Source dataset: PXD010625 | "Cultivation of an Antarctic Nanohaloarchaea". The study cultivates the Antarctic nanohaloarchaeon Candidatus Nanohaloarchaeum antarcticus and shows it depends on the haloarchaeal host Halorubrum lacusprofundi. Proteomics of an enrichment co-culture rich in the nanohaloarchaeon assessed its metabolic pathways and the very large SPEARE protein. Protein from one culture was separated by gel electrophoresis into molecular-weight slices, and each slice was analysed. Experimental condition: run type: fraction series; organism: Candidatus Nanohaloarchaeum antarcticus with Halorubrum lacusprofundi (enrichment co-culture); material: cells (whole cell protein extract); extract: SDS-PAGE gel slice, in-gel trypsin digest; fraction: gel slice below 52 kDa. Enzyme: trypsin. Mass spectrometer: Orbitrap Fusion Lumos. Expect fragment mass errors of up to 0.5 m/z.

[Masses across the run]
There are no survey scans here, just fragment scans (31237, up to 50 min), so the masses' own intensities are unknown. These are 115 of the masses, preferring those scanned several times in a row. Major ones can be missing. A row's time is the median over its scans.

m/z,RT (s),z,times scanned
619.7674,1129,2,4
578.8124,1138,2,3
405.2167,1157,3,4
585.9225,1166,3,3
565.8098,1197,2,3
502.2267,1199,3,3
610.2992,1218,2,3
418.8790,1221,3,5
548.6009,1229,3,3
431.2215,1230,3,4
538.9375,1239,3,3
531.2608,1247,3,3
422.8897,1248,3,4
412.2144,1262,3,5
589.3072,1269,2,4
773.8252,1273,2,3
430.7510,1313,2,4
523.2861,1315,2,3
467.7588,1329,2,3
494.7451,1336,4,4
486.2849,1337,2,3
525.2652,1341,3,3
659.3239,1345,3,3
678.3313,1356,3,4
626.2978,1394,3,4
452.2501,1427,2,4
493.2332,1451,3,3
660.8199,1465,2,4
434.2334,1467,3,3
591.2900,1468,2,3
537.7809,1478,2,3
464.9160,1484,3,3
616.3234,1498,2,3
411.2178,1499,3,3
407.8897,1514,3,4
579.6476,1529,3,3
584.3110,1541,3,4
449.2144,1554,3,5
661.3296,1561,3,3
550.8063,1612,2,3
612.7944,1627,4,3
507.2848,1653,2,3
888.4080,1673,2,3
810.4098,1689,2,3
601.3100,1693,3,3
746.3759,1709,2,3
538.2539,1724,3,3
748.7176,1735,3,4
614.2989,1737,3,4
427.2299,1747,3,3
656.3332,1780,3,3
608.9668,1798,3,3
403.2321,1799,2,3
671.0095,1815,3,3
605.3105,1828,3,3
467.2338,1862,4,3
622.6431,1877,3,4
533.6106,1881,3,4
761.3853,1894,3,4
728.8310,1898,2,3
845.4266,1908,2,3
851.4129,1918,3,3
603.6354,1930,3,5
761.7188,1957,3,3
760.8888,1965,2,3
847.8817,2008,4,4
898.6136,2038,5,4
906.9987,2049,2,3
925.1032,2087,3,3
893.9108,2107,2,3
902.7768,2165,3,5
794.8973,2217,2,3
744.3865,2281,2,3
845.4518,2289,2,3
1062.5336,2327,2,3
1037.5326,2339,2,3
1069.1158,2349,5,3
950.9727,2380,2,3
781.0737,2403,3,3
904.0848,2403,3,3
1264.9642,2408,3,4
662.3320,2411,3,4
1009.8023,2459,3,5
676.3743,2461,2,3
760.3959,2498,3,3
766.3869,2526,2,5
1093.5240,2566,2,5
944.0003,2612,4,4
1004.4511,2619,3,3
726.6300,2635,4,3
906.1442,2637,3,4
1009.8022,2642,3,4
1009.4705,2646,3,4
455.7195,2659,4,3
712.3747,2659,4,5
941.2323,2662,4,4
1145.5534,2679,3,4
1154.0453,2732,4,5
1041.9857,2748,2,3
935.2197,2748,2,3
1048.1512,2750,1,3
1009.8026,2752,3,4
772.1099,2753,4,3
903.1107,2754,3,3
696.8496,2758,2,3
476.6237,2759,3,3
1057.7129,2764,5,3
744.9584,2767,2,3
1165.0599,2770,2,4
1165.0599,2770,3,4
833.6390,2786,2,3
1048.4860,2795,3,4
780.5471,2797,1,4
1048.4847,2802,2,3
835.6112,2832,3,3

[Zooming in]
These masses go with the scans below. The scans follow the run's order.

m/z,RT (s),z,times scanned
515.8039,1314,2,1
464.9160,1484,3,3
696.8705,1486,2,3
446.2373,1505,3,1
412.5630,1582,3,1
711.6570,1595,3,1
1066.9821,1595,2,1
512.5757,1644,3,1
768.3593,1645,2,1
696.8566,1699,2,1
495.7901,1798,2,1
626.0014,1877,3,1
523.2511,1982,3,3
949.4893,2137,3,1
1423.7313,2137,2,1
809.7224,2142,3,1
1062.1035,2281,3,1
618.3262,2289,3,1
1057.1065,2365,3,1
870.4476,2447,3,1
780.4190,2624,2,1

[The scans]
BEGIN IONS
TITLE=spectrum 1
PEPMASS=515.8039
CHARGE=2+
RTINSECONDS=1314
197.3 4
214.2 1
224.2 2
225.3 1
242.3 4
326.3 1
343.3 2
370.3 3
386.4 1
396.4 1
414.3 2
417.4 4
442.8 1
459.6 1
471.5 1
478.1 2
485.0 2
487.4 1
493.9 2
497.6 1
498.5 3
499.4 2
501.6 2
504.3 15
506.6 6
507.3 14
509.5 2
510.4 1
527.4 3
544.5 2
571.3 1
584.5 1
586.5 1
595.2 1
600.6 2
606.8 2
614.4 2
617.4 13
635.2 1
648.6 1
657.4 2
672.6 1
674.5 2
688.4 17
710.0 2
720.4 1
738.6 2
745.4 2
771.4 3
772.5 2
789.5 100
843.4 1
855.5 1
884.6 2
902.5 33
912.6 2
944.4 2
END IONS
What each peak is:
- 417.4: y(4)
- 504.3: y(5) +S
- 617.4: y(6) +L
- 688.4: y(7) +A
- 789.5: y(8) +T
- 902.5: y(9) +I
- 242.3: b(2) +KI
- 343.3: b(3) +T
- 414.3: b(4) +A
- 527.4: b(5) +L
- 614.4: b(6) +S
- 771.4: y(8)-H2O
First choice: KITALSGGQR
Probability correct: 0.99

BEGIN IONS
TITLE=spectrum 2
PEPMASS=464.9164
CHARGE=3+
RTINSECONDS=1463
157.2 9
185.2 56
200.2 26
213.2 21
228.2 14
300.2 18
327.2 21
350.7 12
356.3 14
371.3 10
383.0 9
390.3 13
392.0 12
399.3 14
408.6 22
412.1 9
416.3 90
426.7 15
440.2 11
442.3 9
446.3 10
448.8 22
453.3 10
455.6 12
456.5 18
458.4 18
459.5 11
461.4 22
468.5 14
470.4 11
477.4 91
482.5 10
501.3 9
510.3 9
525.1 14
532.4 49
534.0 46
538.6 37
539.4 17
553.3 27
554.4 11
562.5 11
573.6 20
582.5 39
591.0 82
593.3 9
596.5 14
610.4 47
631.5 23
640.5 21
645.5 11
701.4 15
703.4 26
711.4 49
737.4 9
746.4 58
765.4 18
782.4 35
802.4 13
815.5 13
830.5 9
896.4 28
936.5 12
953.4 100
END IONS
What each peak is: nothing assigned
First choice: no reliable match

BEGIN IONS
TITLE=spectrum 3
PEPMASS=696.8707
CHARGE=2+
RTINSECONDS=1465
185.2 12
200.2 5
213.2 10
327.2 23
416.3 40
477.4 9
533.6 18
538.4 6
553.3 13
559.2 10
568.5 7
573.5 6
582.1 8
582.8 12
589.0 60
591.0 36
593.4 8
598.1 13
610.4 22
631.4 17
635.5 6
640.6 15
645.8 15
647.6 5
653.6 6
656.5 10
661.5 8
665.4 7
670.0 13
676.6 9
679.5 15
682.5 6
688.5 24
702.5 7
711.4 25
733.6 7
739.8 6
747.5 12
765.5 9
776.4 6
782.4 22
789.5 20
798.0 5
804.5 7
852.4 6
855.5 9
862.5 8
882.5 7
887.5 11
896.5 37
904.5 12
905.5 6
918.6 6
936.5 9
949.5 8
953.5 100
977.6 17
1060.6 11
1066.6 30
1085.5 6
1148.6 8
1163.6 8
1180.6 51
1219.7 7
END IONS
What each peak is: nothing assigned
First choice: unidentified

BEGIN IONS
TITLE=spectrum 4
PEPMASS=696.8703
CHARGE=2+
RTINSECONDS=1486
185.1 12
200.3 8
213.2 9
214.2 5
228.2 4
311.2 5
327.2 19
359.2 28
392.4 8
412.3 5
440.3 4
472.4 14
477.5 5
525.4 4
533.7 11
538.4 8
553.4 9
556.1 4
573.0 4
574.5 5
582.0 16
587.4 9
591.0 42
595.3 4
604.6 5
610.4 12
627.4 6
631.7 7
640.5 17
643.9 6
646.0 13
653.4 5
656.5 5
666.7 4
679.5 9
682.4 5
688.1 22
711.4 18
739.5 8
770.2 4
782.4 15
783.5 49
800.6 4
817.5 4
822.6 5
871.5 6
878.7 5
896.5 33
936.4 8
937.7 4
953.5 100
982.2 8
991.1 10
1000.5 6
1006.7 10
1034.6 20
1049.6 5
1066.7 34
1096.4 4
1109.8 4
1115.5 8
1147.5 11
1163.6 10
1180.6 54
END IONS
What each peak is:
- 359.2: y(3) +PSR
- 553.4: y(4) +H[Carbamidomethyl]
- 610.4: y(5) +G
- 711.4: y(6) +T
- 782.4: y(7) +A
- 896.5: y(8) +N
- 953.5: y(9) +G
- 1066.7: y(10) +L
- 533.7: y(10)++
- 1180.6: y(11) +N
- 591.0: y(11)++
- 640.5: y(12)++ +V
- 213.2: b(2) +LV
- 327.2: b(3) +N
- 440.3: b(4) +L
- 682.4: b(7) +GNA
- 783.5: b(8) +T
- 1034.6: b(10) +GH[Carbamidomethyl]
- 936.4: y(9)-NH3
- 1049.6: y(10)-NH3
- 1163.6: y(11)-NH3
- 582.0: y(11)-H2O++
- 822.6: b(9)-H2O
- 185.1: a(2)
- 412.3: a(4)
- 688.1: parent-H2O++
First choice: LVNLGNATGH[Carbamidomethyl]PSR
Probability correct: 0.90

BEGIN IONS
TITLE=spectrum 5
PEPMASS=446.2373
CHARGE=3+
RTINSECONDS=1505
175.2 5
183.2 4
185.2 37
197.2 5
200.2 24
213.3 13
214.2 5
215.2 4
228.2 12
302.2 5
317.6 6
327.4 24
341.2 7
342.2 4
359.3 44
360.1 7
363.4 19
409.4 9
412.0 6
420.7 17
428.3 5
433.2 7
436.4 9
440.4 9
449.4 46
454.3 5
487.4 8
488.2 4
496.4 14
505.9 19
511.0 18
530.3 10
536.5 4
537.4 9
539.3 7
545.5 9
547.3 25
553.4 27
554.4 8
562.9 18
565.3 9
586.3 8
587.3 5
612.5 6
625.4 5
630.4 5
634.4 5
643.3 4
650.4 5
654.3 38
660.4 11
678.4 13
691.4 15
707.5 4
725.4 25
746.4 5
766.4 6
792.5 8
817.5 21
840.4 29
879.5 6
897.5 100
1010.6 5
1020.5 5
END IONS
Relative to scan 4, the neutral mass is about 56.04 Da lighter. Recurring here: scan 4's b(2), b(4) and y(3). Moved by the same mass, divided by the ion's charge: that scan's y(8) to 840.4, y(9) to 897.5, y(10) to 1010.6, y(10)++ to 505.9, y(11)++ to 562.9.
What each peak is:
- 175.2: y(1) +R
- 359.3: y(3) +PS
- 496.4: y(4) +H
- 553.4: y(5) +G
- 654.3: y(6) +T
- 725.4: y(7) +A
- 363.4: y(7)++
- 840.4: y(8) +N[Deamidated]
- 420.7: y(8)++
- 897.5: y(9) +G
- 449.4: y(9)++
- 1010.6: y(10) +L
- 505.9: y(10)++
- 562.9: y(11)++ +N
- 213.3: b(2) +LV
- 440.4: b(4) +NL
- 341.2: y(3)-H2O
- 707.5: y(7)-H2O
- 879.5: y(9)-H2O
- 185.2: a(2)
- 360.1: y(3) 13C
- 554.4: y(5) 13C
First choice: LVNLGN[Deamidated]ATGHPSR
Probability correct: 0.99

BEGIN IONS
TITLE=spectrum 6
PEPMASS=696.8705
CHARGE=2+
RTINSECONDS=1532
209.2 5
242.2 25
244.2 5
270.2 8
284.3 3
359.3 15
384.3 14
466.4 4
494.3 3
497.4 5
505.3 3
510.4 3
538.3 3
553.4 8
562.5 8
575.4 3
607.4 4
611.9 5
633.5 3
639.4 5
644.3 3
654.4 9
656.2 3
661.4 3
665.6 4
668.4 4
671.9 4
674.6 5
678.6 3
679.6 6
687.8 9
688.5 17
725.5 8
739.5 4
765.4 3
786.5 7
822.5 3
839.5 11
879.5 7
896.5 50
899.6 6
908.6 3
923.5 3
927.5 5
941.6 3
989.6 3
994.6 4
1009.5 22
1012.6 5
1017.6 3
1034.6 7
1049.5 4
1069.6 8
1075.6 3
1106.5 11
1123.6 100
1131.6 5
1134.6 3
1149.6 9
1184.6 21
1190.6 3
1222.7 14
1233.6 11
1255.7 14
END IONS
Relative to scan 5, this peptide measures about 56.04 Da heavier. Recurring here: scan 5's y(3), y(5), y(6) and y(7). Shifted by that mass: that scan's y(8) to 896.5 (y(9) here).
What each peak is:
- 359.3: y(3) +PSR
- 553.4: y(5) +GH
- 654.4: y(6) +T
- 725.5: y(7) +A
- 839.5: y(8) +N
- 896.5: y(9) +G
- 1009.5: y(10) +L
- 505.3: y(10)++
- 1123.6: y(11) +N
- 1222.7: y(12) +V
- 611.9: y(12)++
- 270.2: b(2) +[Carbamidomethyl]-LV
- 384.3: b(3) +N
- 497.4: b(4) +L
- 668.4: b(6) +GN
- 739.5: b(7) +A
- 1034.6: b(10) +TGH
- 1131.6: b(11) +P
- 244.2: y(2)-H2O
- 1106.5: y(11)-NH3
- 1017.6: b(10)-NH3
- 242.2: a(2)
- 687.8: parent-H2O++
First choice: [Carbamidomethyl]-LVNLGNATGHPSR
Probability correct: 0.85

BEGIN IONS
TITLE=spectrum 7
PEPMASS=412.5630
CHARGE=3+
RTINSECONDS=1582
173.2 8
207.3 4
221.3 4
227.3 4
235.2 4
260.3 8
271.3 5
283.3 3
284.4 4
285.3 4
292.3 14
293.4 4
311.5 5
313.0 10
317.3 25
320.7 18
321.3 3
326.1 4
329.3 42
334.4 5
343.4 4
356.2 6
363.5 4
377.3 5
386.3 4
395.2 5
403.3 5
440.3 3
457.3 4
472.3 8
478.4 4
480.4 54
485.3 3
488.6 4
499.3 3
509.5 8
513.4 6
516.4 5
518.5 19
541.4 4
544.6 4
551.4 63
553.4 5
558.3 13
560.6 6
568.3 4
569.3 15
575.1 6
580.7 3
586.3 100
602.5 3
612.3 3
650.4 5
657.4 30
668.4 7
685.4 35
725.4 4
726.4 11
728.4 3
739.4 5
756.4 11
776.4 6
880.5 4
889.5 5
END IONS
What each peak is:
- 260.3: y(2) +LK
- 317.3: y(3) +G
- 480.4: y(4) +Y
- 551.4: y(5) +A
- 650.4: y(6) +V
- 440.3: y(8)++ +DN
- 518.5: y(9)++ +R
- 575.1: y(10)++ +I
- 472.3: b(4)
- 586.3: b(5) +N
- 685.4: b(6) +V
- 343.4: b(6)++
- 756.4: b(7) +A
- 568.3: b(5)-H2O
- 173.2: a(2)
- 329.3: a(3)
- 558.3: a(5)
First choice: SIRDNVAYGLK
Probability correct: 0.99

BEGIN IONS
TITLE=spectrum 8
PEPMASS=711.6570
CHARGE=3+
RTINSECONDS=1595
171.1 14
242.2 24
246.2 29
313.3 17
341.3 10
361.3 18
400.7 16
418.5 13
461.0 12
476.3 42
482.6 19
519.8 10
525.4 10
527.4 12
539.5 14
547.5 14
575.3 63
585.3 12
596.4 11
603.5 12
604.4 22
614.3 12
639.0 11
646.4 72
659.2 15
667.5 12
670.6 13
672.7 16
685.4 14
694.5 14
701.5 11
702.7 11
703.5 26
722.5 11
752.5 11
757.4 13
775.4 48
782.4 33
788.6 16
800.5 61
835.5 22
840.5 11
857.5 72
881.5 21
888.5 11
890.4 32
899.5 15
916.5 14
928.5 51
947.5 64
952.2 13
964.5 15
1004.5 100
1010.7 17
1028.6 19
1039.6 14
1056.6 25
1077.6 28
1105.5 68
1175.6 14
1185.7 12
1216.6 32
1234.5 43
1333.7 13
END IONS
What each peak is:
- 246.2: y(2) +AR
- 361.3: y(3) +D
- 476.3: y(4) +D
- 575.3: y(5) +V
- 646.4: y(6) +A
- 775.4: y(7) +E
- 890.4: y(8) +D
- 947.5: y(9) +G
- 1004.5: y(10) +G
- 1105.5: y(11) +T
- 1234.5: y(12) +E
- 1333.7: y(13) +V
- 667.5: y(13)++
- 171.1: b(2) +VA
- 242.2: b(3) +A
- 341.3: b(4) +V
- 527.4: b(6) +GE
- 800.5: b(9) +GES
- 899.5: b(10) +V
- 1028.6: b(11) +E
- 757.4: y(7)-H2O
- 782.4: b(9)-H2O
- 881.5: b(10)-H2O
- 313.3: a(4)
- 685.4: a(8)
First choice: VAAVGEGESVETGGDEAVDDAR
Probability correct: 0.99

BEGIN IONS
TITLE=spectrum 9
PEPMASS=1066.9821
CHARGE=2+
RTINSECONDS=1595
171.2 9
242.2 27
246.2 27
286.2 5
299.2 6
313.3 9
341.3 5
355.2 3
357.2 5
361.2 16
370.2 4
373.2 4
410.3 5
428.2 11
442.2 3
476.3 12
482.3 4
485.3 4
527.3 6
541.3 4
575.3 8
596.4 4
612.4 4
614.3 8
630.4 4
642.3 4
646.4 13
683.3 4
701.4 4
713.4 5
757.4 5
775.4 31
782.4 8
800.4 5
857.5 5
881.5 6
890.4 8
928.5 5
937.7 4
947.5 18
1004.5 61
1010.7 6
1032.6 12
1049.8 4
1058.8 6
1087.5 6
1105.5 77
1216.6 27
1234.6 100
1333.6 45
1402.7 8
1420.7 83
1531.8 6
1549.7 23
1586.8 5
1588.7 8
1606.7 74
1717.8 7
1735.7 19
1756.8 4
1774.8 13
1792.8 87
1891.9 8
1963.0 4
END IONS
Same neutral mass as scan 8, at another charge and at about the same time. Recurring here: that scan's y(6), y(7), y(8), y(9), y(10), y(11), y(12) and y(13).
What each peak is:
- 246.2: y(2) +AR
- 361.2: y(3) +D
- 476.3: y(4) +D
- 575.3: y(5) +V
- 646.4: y(6) +A
- 775.4: y(7) +E
- 890.4: y(8) +D
- 947.5: y(9) +G
- 1004.5: y(10) +G
- 1105.5: y(11) +T
- 1234.6: y(12) +E
- 1333.6: y(13) +V
- 1420.7: y(14) +S
- 1549.7: y(15) +E
- 1606.7: y(16) +G
- 1735.7: y(17) +E
- 1792.8: y(18) +G
- 1891.9: y(19) +V
- 1963.0: y(20) +A
- 171.2: b(2) +VA
- 242.2: b(3) +A
- 341.3: b(4) +V
- 527.3: b(6) +GE
- 713.4: b(8) +GE
- 800.4: b(9) +S
- 757.4: y(7)-H2O
- 1087.5: y(11)-H2O
- 1216.6: y(12)-H2O
- 1402.7: y(14)-H2O
- 1531.8: y(15)-H2O
- 1588.7: y(16)-H2O
- 1717.8: y(17)-H2O
- 1774.8: y(18)-H2O
- 782.4: b(9)-H2O
- 881.5: b(10)-H2O
- 313.3: a(4)
- 370.2: a(5)
First choice: VAAVGEGESVETGGDEAVDDAR
Probability correct: 0.99

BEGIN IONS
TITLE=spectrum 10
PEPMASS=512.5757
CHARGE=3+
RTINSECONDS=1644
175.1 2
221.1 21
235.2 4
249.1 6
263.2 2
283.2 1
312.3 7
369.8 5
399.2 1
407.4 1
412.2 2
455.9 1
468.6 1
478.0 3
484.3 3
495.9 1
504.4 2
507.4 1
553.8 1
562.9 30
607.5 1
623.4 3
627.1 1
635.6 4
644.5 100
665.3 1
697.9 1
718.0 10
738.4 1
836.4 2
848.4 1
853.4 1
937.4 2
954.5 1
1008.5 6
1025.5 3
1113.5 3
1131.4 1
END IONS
What each peak is:
- 623.4: y(4)
- 312.3: y(4)++
- 853.4: y(6) +DD
- 478.0: y(7)++ +T
- 1025.5: y(8) +A
- 562.9: y(9)++ +V
- 644.5: y(10)++ +Y
- 718.0: y(11)++ +F
- 249.1: b(2) +TF
- 1008.5: y(8)-NH3
- 221.1: a(2)
First choice: TFYVATDDYRER
Probability correct: 0.99

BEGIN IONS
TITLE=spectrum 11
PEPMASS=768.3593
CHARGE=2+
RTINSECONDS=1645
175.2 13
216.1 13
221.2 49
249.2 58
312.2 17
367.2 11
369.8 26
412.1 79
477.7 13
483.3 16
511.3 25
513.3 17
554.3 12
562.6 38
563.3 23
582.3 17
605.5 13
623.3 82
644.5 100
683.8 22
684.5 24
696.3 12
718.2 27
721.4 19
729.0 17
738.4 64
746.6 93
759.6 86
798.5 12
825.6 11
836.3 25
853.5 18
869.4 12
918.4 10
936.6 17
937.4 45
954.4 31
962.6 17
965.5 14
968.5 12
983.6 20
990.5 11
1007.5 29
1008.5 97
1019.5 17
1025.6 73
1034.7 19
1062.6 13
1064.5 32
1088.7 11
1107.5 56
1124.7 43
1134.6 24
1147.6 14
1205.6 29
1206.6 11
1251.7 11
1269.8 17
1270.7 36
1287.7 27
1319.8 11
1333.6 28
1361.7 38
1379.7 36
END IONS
The same neutral mass as scan 10, at another charge and at about the same time. Shared peaks include that scan's b(2), y(4), y(6), y(7)++, y(8), y(9)++, y(10)++ and y(11)++.
What each peak is:
- 175.2: y(1) +R
- 623.3: y(4) +YRE
- 738.4: y(5) +D
- 853.5: y(6) +D
- 954.4: y(7) +T
- 477.7: y(7)++
- 1025.6: y(8) +A
- 513.3: y(8)++
- 1124.7: y(9) +V
- 562.6: y(9)++
- 1287.7: y(10) +Y
- 644.5: y(10)++
- 718.2: y(11)++ +F
- 249.2: b(2) +TF
- 412.1: b(3) +Y
- 511.3: b(4) +V
- 582.3: b(5) +A
- 798.5: b(7) +TD
- 1361.7: b(11)
- 721.4: y(5)-NH3
- 937.4: y(7)-NH3
- 1007.5: y(8)-H2O
- 1008.5: y(8)-NH3
- 1270.7: y(10)-NH3
- 221.2: a(2)
- 483.3: a(4)
- 554.3: a(5)
- 1333.6: a(11)
- 759.6: parent-H2O++
First choice: TFYVATDDYRER
Probability correct: 0.99

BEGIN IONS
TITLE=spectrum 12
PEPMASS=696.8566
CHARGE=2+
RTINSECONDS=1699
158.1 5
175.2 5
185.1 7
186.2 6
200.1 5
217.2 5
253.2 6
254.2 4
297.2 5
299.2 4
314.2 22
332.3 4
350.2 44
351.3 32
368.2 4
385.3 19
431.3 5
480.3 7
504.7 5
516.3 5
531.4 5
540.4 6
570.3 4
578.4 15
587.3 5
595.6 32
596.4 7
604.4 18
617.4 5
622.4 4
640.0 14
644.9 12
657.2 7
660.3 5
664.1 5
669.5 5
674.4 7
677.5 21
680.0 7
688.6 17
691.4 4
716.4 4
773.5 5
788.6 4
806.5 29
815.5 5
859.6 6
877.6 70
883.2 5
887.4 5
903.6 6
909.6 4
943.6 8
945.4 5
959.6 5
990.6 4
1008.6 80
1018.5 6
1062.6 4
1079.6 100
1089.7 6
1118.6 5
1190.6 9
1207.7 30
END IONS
What each peak is:
- 175.2: y(1) +R
- 431.3: y(3) +QK
- 578.4: y(4) +F
- 677.5: y(5) +V
- 806.5: y(6) +E
- 877.6: y(7) +A
- 1008.6: y(8) +M
- 1079.6: y(9) +A
- 540.4: y(9)++
- 1207.7: y(10) +Q
- 604.4: y(10)++
- 640.0: y(11)++ +A
- 186.2: b(2) +NA
- 314.2: b(3) +Q
- 385.3: b(4) +A
- 516.3: b(5) +M
- 587.3: b(6) +A
- 716.4: b(7) +E
- 815.5: b(8) +V
- 660.3: y(5)-NH3
- 788.6: y(6)-H2O
- 859.6: y(7)-H2O
- 990.6: y(8)-H2O
- 595.6: y(10)-H2O++
- 297.2: b(3)-NH3
- 368.2: b(4)-NH3
- 570.3: b(6)-NH3
- 945.4: b(9)-NH3
- 1190.6: y(10)-NH3 or a(11)
First choice: NAQAMAEVFQKR
Probability correct: 0.99

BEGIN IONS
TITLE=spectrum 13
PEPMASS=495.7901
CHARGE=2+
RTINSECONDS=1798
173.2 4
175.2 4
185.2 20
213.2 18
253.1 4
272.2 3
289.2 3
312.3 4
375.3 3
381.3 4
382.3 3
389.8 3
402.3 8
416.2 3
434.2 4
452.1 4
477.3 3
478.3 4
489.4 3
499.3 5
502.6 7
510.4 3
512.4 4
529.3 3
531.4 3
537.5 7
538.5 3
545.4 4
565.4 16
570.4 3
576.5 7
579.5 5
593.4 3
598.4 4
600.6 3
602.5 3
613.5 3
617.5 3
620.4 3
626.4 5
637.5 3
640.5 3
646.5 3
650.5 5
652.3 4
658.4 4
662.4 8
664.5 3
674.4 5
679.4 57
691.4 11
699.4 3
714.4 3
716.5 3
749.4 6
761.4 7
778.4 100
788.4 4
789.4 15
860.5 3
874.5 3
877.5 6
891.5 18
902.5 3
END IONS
What each peak is:
- 175.2: y(1) +R
- 289.2: y(2) +N
- 402.3: y(3) +L
- 565.4: y(4) +Y
- 679.4: y(5) +N
- 778.4: y(6) +V
- 891.5: y(7) +L
- 213.2: b(2) +VL
- 312.3: b(3) +V
- 272.2: y(2)-NH3
- 662.4: y(5)-NH3
- 761.4: y(6)-NH3
- 874.5: y(7)-NH3
- 185.2: a(2)
First choice: VLVNYLNR
Probability correct: 0.99

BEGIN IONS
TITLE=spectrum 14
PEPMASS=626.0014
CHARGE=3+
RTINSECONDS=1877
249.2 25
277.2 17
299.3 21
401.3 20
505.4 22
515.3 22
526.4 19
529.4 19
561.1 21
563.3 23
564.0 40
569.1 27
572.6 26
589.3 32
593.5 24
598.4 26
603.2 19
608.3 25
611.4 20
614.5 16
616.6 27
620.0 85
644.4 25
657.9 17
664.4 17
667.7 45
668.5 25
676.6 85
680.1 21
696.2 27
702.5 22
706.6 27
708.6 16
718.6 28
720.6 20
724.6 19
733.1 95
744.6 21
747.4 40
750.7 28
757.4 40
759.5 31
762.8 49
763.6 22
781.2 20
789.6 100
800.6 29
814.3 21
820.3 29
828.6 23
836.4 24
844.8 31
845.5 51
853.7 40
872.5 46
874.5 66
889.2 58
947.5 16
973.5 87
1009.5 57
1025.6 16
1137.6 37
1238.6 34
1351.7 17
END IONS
What each peak is:
- 401.3: y(3) +PER
- 515.3: y(4) +N
- 644.4: y(5) +E
- 757.4: y(6) +L
- 872.5: y(7) +D
- 1009.5: y(8) +H
- 505.4: y(8)++
- 1137.6: y(9) +Q
- 1238.6: y(10) +T
- 620.0: y(10)++
- 1351.7: y(11) +I
- 676.6: y(11)++
- 733.1: y(12)++ +L
- 789.6: y(13)++ +I
- 853.7: y(14)++ +Q
- 889.2: y(15)++ +A
- 299.3: b(3) +VAQ
First choice: VAQILITQHDLENPER
Probability correct: 0.50
Other candidates: VAQLLLTQHDLENPER, probability 0.50
The sequence fits with Ile and with Leu.

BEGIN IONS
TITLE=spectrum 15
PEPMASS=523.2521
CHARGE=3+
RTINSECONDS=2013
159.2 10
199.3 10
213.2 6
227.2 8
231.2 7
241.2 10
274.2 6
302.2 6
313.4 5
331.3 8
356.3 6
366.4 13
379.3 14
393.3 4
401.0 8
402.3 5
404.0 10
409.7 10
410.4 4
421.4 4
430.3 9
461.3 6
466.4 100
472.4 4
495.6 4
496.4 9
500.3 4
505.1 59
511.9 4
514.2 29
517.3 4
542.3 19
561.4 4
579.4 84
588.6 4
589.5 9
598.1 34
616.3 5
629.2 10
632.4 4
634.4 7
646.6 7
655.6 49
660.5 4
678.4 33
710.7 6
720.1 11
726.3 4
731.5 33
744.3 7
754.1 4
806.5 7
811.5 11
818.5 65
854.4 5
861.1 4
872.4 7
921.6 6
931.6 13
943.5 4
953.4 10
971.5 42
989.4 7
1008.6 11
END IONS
What each peak is:
- 302.2: y(5)++
- 731.5: y(6) +Q
- 366.4: y(6)++
- 818.5: y(7) +S
- 409.7: y(7)++
- 931.6: y(8) +L
- 466.4: y(8)++
- 598.1: b(10)++
- 401.0: y(7)-H2O++
First choice: M[Oxidation]MMQVLSQDNARK
Probability correct: 0.40
Other candidates: MMM[Oxidation]QVLSQDNARK, probability 0.05
The site of the modification is ambiguous.

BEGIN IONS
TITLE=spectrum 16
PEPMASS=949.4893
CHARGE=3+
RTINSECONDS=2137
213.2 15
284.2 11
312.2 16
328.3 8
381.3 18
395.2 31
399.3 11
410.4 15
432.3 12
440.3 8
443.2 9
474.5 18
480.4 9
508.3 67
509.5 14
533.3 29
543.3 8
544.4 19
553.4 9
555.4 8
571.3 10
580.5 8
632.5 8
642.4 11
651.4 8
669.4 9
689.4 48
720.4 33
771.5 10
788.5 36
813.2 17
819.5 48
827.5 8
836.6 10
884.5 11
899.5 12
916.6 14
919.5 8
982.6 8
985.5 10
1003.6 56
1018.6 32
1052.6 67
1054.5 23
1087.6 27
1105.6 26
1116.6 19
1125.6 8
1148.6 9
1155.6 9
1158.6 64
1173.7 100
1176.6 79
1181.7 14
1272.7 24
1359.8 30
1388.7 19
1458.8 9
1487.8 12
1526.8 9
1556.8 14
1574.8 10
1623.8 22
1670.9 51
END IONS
What each peak is:
- 432.3: y(4)
- 533.3: y(5) +T
- 632.5: y(6) +V
- 689.4: y(7) +G
- 788.5: y(8) +V
- 916.6: y(9) +Q
- 1003.6: y(10) +S
- 1116.6: y(11) +L
- 1173.7: y(12) +G
- 1272.7: y(13) +V
- 1359.8: y(14) +S
- 1458.8: y(15) +V
- 1670.9: y(17) +PD
- 395.2: b(3) +[Acetyl]-SHQ
- 508.3: b(4) +L
- 720.4: b(6) +PD
- 819.5: b(7) +V
- 410.4: b(7)++
- 474.5: b(8)++ +Q
- 1018.6: b(9) +A
- 1105.6: b(10) +S
- 553.4: b(10)++
- 1176.6: b(11) +A
- 1388.7: b(13) +PD
- 1487.8: b(14) +V
- 1574.8: b(15) +S
- 771.5: y(8)-NH3
- 899.5: y(9)-NH3
- 985.5: y(10)-H2O
- 1155.6: y(12)-H2O
- 1087.6: b(10)-H2O
- 1158.6: b(11)-H2O
- 1556.8: b(15)-H2O
- 919.5: a(8)
- 1148.6: a(11) or b(23)-H2O++
- 509.5: b(4) 13C
First choice: [Acetyl]-SHQLPDVQASAPDVSVGLSQVGVTGVEK
Probability correct: 0.99

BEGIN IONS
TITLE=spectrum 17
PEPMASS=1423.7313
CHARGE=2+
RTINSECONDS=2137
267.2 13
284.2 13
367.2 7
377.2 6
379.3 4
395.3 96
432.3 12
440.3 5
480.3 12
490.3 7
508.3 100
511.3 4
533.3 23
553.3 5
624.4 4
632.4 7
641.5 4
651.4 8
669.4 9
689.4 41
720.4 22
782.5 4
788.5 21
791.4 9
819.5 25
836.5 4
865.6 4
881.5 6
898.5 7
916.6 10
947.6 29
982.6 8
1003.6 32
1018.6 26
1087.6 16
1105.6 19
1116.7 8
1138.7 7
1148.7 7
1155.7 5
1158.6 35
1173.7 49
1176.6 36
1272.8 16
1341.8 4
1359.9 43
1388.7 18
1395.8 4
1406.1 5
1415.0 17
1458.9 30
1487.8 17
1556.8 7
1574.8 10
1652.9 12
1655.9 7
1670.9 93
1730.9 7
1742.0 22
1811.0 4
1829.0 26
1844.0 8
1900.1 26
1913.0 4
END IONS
The same neutral mass as scan 16, in a different charge state and at about the same time. Shared peaks include that scan's y(9), y(10), y(11), y(12), y(13), y(14), y(15) and y(17).
What each peak is:
- 432.3: y(4)
- 533.3: y(5) +T
- 632.4: y(6) +V
- 689.4: y(7) +G
- 788.5: y(8) +V
- 916.6: y(9) +Q
- 1003.6: y(10) +S
- 1116.7: y(11) +L
- 1173.7: y(12) +G
- 1272.8: y(13) +V
- 1359.9: y(14) +S
- 1458.9: y(15) +V
- 1670.9: y(17) +PD
- 1742.0: y(18) +A
- 1829.0: y(19) +S
- 1900.1: y(20) +A
- 267.2: b(2) +[Acetyl]-SH
- 395.3: b(3) +Q
- 508.3: b(4) +L
- 720.4: b(6) +PD
- 819.5: b(7) +V
- 947.6: b(8) +Q
- 1018.6: b(9) +A
- 1105.6: b(10) +S
- 1176.6: b(11) +A
- 1388.7: b(13) +PD
- 1487.8: b(14) +V
- 1574.8: b(15) +S
- 1730.9: b(17) +VG
- 1844.0: b(18) +L
- 898.5: y(9)-H2O
- 1155.7: y(12)-H2O
- 1341.8: y(14)-H2O
- 1652.9: y(17)-H2O
- 1811.0: y(19)-H2O
- 377.2: b(3)-H2O
- 490.3: b(4)-H2O
- 1087.6: b(10)-H2O
- 1158.6: b(11)-H2O
- 1655.9: b(16)-H2O
- 1913.0: b(19)-H2O
- 367.2: a(3)
- 480.3: a(4)
- 791.4: a(7)
- 1148.7: a(11)
- 1415.0: parent-H2O++
First choice: [Acetyl]-SHQLPDVQASAPDVSVGLSQVGVTGVEK
Probability correct: 0.99

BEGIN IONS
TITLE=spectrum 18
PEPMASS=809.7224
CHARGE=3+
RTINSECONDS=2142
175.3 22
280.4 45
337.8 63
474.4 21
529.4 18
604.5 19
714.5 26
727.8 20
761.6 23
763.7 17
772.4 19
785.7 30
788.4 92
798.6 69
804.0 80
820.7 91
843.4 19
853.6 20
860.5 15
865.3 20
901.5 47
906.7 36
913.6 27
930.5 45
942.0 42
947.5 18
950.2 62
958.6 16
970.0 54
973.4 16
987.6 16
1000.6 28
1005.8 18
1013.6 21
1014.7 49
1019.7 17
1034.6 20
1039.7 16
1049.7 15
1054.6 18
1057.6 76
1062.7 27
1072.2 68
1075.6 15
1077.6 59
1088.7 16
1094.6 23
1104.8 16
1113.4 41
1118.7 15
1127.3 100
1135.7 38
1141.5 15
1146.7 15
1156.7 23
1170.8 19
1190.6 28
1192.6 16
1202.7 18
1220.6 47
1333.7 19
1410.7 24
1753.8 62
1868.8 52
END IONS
What each peak is:
- 175.3: y(1) +R
- 280.4: y(4)++ +RVE
- 860.5: y(7) +ADD
- 947.5: y(8) +S
- 474.4: y(8)++
- 1094.6: y(9) +F
- 604.5: y(10)++ +L
- 714.5: y(12)++ +GY
- 820.7: y(14)++ +IV
- 906.7: y(16)++ +GD
- 950.2: y(17)++ +S
- 1014.7: y(18)++ +E
- 1072.2: y(19)++ +D
- 788.4: b(8)
- 901.5: b(9) +I
- 1000.6: b(10) +V
- 1057.6: b(11) +G
- 1220.6: b(12) +Y
- 1333.7: b(13) +L
- 1753.8: b(17)
- 1868.8: b(18) +D
- 1062.7: b(20)++ +RV
- 1127.3: b(21)++ +E
- 772.4: y(6)-NH3
- 843.4: y(7)-NH3
- 930.5: y(8)-NH3
- 1077.6: y(9)-NH3
- 1190.6: y(10)-NH3
- 1410.7: y(12)-NH3
- 1005.8: y(18)-H2O++
- 1202.7: b(12)-H2O
- 529.4: b(5) or b(11)++
- 804.0: parent-H2O+++
First choice: GARDESGDIVGYLFSADDRVER
Probability correct: 0.99

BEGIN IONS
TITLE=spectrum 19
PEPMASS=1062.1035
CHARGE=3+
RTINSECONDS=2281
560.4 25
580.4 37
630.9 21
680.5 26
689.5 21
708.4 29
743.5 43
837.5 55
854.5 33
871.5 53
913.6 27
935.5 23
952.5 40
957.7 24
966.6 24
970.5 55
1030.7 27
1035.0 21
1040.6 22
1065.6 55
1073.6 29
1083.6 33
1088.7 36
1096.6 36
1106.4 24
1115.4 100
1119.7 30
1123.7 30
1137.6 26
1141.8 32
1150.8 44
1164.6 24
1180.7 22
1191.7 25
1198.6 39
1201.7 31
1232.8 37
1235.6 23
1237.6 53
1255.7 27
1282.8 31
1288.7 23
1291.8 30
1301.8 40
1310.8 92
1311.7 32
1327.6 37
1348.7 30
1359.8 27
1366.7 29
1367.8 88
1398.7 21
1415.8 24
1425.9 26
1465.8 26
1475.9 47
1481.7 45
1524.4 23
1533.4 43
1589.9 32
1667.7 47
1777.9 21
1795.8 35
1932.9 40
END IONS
What each peak is:
- 580.4: y(5)
- 743.5: y(6) +Y
- 871.5: y(7) +Q
- 970.5: y(8) +V
- 1083.6: y(9) +L
- 1198.6: y(10) +D
- 1327.6: y(11) +E
- 1589.9: y(13) +DF
- 1191.7: y(20)++
- 560.4: b(6)
- 1180.7: y(10)-H2O
First choice: EAGQSSGEGEGM[Oxidation]WADSDFEDLVQYNDGFK
Probability correct: 0.90

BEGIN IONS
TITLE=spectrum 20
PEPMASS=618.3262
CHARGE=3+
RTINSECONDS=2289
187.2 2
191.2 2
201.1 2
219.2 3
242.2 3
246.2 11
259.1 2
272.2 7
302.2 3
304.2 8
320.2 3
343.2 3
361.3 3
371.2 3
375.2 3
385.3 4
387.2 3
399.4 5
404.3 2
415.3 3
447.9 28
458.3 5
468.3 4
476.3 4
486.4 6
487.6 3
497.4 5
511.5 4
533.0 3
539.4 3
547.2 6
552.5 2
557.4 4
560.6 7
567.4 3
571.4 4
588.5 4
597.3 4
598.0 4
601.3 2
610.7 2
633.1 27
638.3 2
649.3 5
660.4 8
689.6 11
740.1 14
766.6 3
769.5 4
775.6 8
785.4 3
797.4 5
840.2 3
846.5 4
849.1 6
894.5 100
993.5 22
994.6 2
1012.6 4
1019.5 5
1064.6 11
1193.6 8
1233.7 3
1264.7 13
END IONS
What each peak is:
- 246.2: y(2) +AR
- 361.3: y(3) +D
- 547.2: y(5) +AD
- 797.4: y(7) +HL
- 894.5: y(8) +P
- 447.9: y(8)++
- 993.5: y(9) +V
- 497.4: y(9)++
- 1064.6: y(10) +A
- 533.0: y(10)++
- 1264.7: y(12) +AE
- 633.1: y(12)++
- 740.1: y(14)++ +TI
- 775.6: y(15)++ +A
- 849.1: y(16)++ +F
- 304.2: b(3) +GVF
- 375.2: b(4) +A
- 343.2: y(3)-H2O
- 571.4: b(6)-H2O
- 660.4: y(6) or b(7)
- 689.6: y(13)++ or b(14)++
- 1193.6: y(11) or b(12)
- 994.6: y(9) 13C
First choice: GVFATIAEAVPHLADDAR
Probability correct: 0.99

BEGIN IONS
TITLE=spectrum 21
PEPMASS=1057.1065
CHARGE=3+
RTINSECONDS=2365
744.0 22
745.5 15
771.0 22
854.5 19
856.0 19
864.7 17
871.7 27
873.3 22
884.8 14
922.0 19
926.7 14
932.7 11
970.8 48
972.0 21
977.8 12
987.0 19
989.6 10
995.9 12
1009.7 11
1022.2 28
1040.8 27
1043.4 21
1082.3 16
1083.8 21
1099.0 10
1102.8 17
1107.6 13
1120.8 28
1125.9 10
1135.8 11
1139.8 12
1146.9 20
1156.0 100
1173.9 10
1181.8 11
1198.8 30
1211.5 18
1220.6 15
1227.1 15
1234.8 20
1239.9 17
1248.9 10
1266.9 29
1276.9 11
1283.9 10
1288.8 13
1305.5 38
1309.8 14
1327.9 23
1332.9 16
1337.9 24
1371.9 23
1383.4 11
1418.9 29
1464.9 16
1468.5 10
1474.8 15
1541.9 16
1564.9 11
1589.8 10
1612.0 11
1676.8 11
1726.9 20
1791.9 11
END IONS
What each peak is:
- 871.7: y(7)
- 970.8: y(8) +V
- 1083.8: y(9) +L
- 1198.8: y(10) +D
- 1327.9: y(11) +E
- 1589.8: y(13) +DF
- 1276.9: y(22)++
- 1305.5: y(23)++ +G
- 932.7: b(10)
- 989.6: b(11) +G
- 1120.8: b(12) +M
- 1181.8: y(10)-NH3
- 1288.8: b(13)-H2O
- 1474.8: b(15)-H2O or y(12)
First choice: EAGQSSGEGEGMWADSDFEDLVQYNDGFK selected as M+1
Probability correct: 0.99

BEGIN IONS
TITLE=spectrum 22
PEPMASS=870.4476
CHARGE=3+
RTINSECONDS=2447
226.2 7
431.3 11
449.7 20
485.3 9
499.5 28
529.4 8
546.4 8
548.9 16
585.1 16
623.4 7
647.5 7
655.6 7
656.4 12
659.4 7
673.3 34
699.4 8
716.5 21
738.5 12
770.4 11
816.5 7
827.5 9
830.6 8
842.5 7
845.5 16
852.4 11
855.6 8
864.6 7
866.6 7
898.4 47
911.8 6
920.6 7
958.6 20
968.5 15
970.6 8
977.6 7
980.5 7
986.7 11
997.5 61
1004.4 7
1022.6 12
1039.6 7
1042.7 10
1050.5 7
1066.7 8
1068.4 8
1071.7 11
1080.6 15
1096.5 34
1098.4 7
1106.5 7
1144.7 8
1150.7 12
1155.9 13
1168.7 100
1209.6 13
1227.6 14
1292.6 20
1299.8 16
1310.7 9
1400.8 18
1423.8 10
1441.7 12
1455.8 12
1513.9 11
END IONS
What each peak is:
- 431.3: y(4)
- 546.4: y(5) +D
- 659.4: y(6) +L
- 716.5: y(7) +G
- 845.5: y(8) +E
- 958.6: y(9) +L
- 1071.7: y(10) +L
- 1168.7: y(11) +P
- 585.1: y(11)++
- 1299.8: y(12) +M
- 1400.8: y(13) +T
- 1513.9: y(14) +L
- 920.6: y(17)++ +QVV
- 673.3: b(5)
- 770.4: b(6) +P
- 898.4: b(7) +Q
- 449.7: b(7)++
- 997.5: b(8) +V
- 499.5: b(8)++
- 1096.5: b(9) +V
- 548.9: b(9)++
- 1209.6: b(10) +L
- 1310.7: b(11) +T
- 1441.7: b(12) +M
- 699.4: y(7)-NH3
- 827.5: y(8)-H2O
- 1150.7: y(11)-H2O
- 911.8: y(17)-H2O++
- 1227.6: y(22)-H2O++
- 980.5: b(8)-NH3
- 1292.6: b(11)-H2O
- 1423.8: b(12)-H2O
- 864.6: parent-H2O+++
First choice: HYDQEPQVVLTMPLLEGLDGVQK
Probability correct: 0.99

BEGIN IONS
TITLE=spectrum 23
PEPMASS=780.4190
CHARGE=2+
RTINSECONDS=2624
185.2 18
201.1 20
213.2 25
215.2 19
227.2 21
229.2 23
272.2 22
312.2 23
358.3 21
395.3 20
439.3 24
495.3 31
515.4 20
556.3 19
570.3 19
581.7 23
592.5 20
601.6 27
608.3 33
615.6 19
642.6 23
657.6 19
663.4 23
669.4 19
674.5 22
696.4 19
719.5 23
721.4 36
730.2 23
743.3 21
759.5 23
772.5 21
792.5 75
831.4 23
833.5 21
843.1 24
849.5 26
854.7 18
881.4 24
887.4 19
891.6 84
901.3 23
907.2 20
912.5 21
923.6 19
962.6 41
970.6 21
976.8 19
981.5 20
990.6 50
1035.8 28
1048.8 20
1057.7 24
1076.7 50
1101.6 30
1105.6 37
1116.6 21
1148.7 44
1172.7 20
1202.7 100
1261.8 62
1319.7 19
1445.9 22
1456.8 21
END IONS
What each peak is:
- 495.3: y(5)
- 608.3: y(6) +L
- 721.4: y(7) +L
- 792.5: y(8) +A
- 891.6: y(9) +V
- 990.6: y(10) +V
- 1105.6: y(11) +D
- 1202.7: y(12) +P
- 229.2: b(2) +ID
- 358.3: b(3) +E
- 570.3: b(5) +PD
- 669.4: b(6) +V
- 201.1: a(2)
First choice: IDEPDVVALLFGSGK
Probability correct: 0.99

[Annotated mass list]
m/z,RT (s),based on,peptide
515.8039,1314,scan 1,KITALSGGQR
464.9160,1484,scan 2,not assigned
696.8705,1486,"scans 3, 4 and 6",LVNLGNATGH[Carbamidomethyl]PSR
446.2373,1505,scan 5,LVNLGN[Deamidated]ATGHPSR
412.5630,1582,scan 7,SIRDNVAYGLK
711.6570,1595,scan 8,VAAVGEGESVETGGDEAVDDAR
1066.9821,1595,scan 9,VAAVGEGESVETGGDEAVDDAR
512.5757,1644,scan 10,TFYVATDDYRER
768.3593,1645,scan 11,TFYVATDDYRER
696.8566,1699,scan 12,NAQAMAEVFQKR
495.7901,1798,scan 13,VLVNYLNR
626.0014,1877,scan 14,VAQILITQHDLENPER (I or L uncertain)
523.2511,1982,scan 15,M[Oxidation]MMQVLSQDNARK (only a guess)
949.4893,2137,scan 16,[Acetyl]-SHQLPDVQASAPDVSVGLSQVGVTGVEK
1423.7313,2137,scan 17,[Acetyl]-SHQLPDVQASAPDVSVGLSQVGVTGVEK
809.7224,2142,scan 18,GARDESGDIVGYLFSADDRVER
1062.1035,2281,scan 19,EAGQSSGEGEGM[Oxidation]WADSDFEDLVQYNDGFK
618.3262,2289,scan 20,GVFATIAEAVPHLADDAR
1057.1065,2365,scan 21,EAGQSSGEGEGMWADSDFEDLVQYNDGFK selected as M+1
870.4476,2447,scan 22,HYDQEPQVVLTMPLLEGLDGVQK
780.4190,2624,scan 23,IDEPDVVALLFGSGK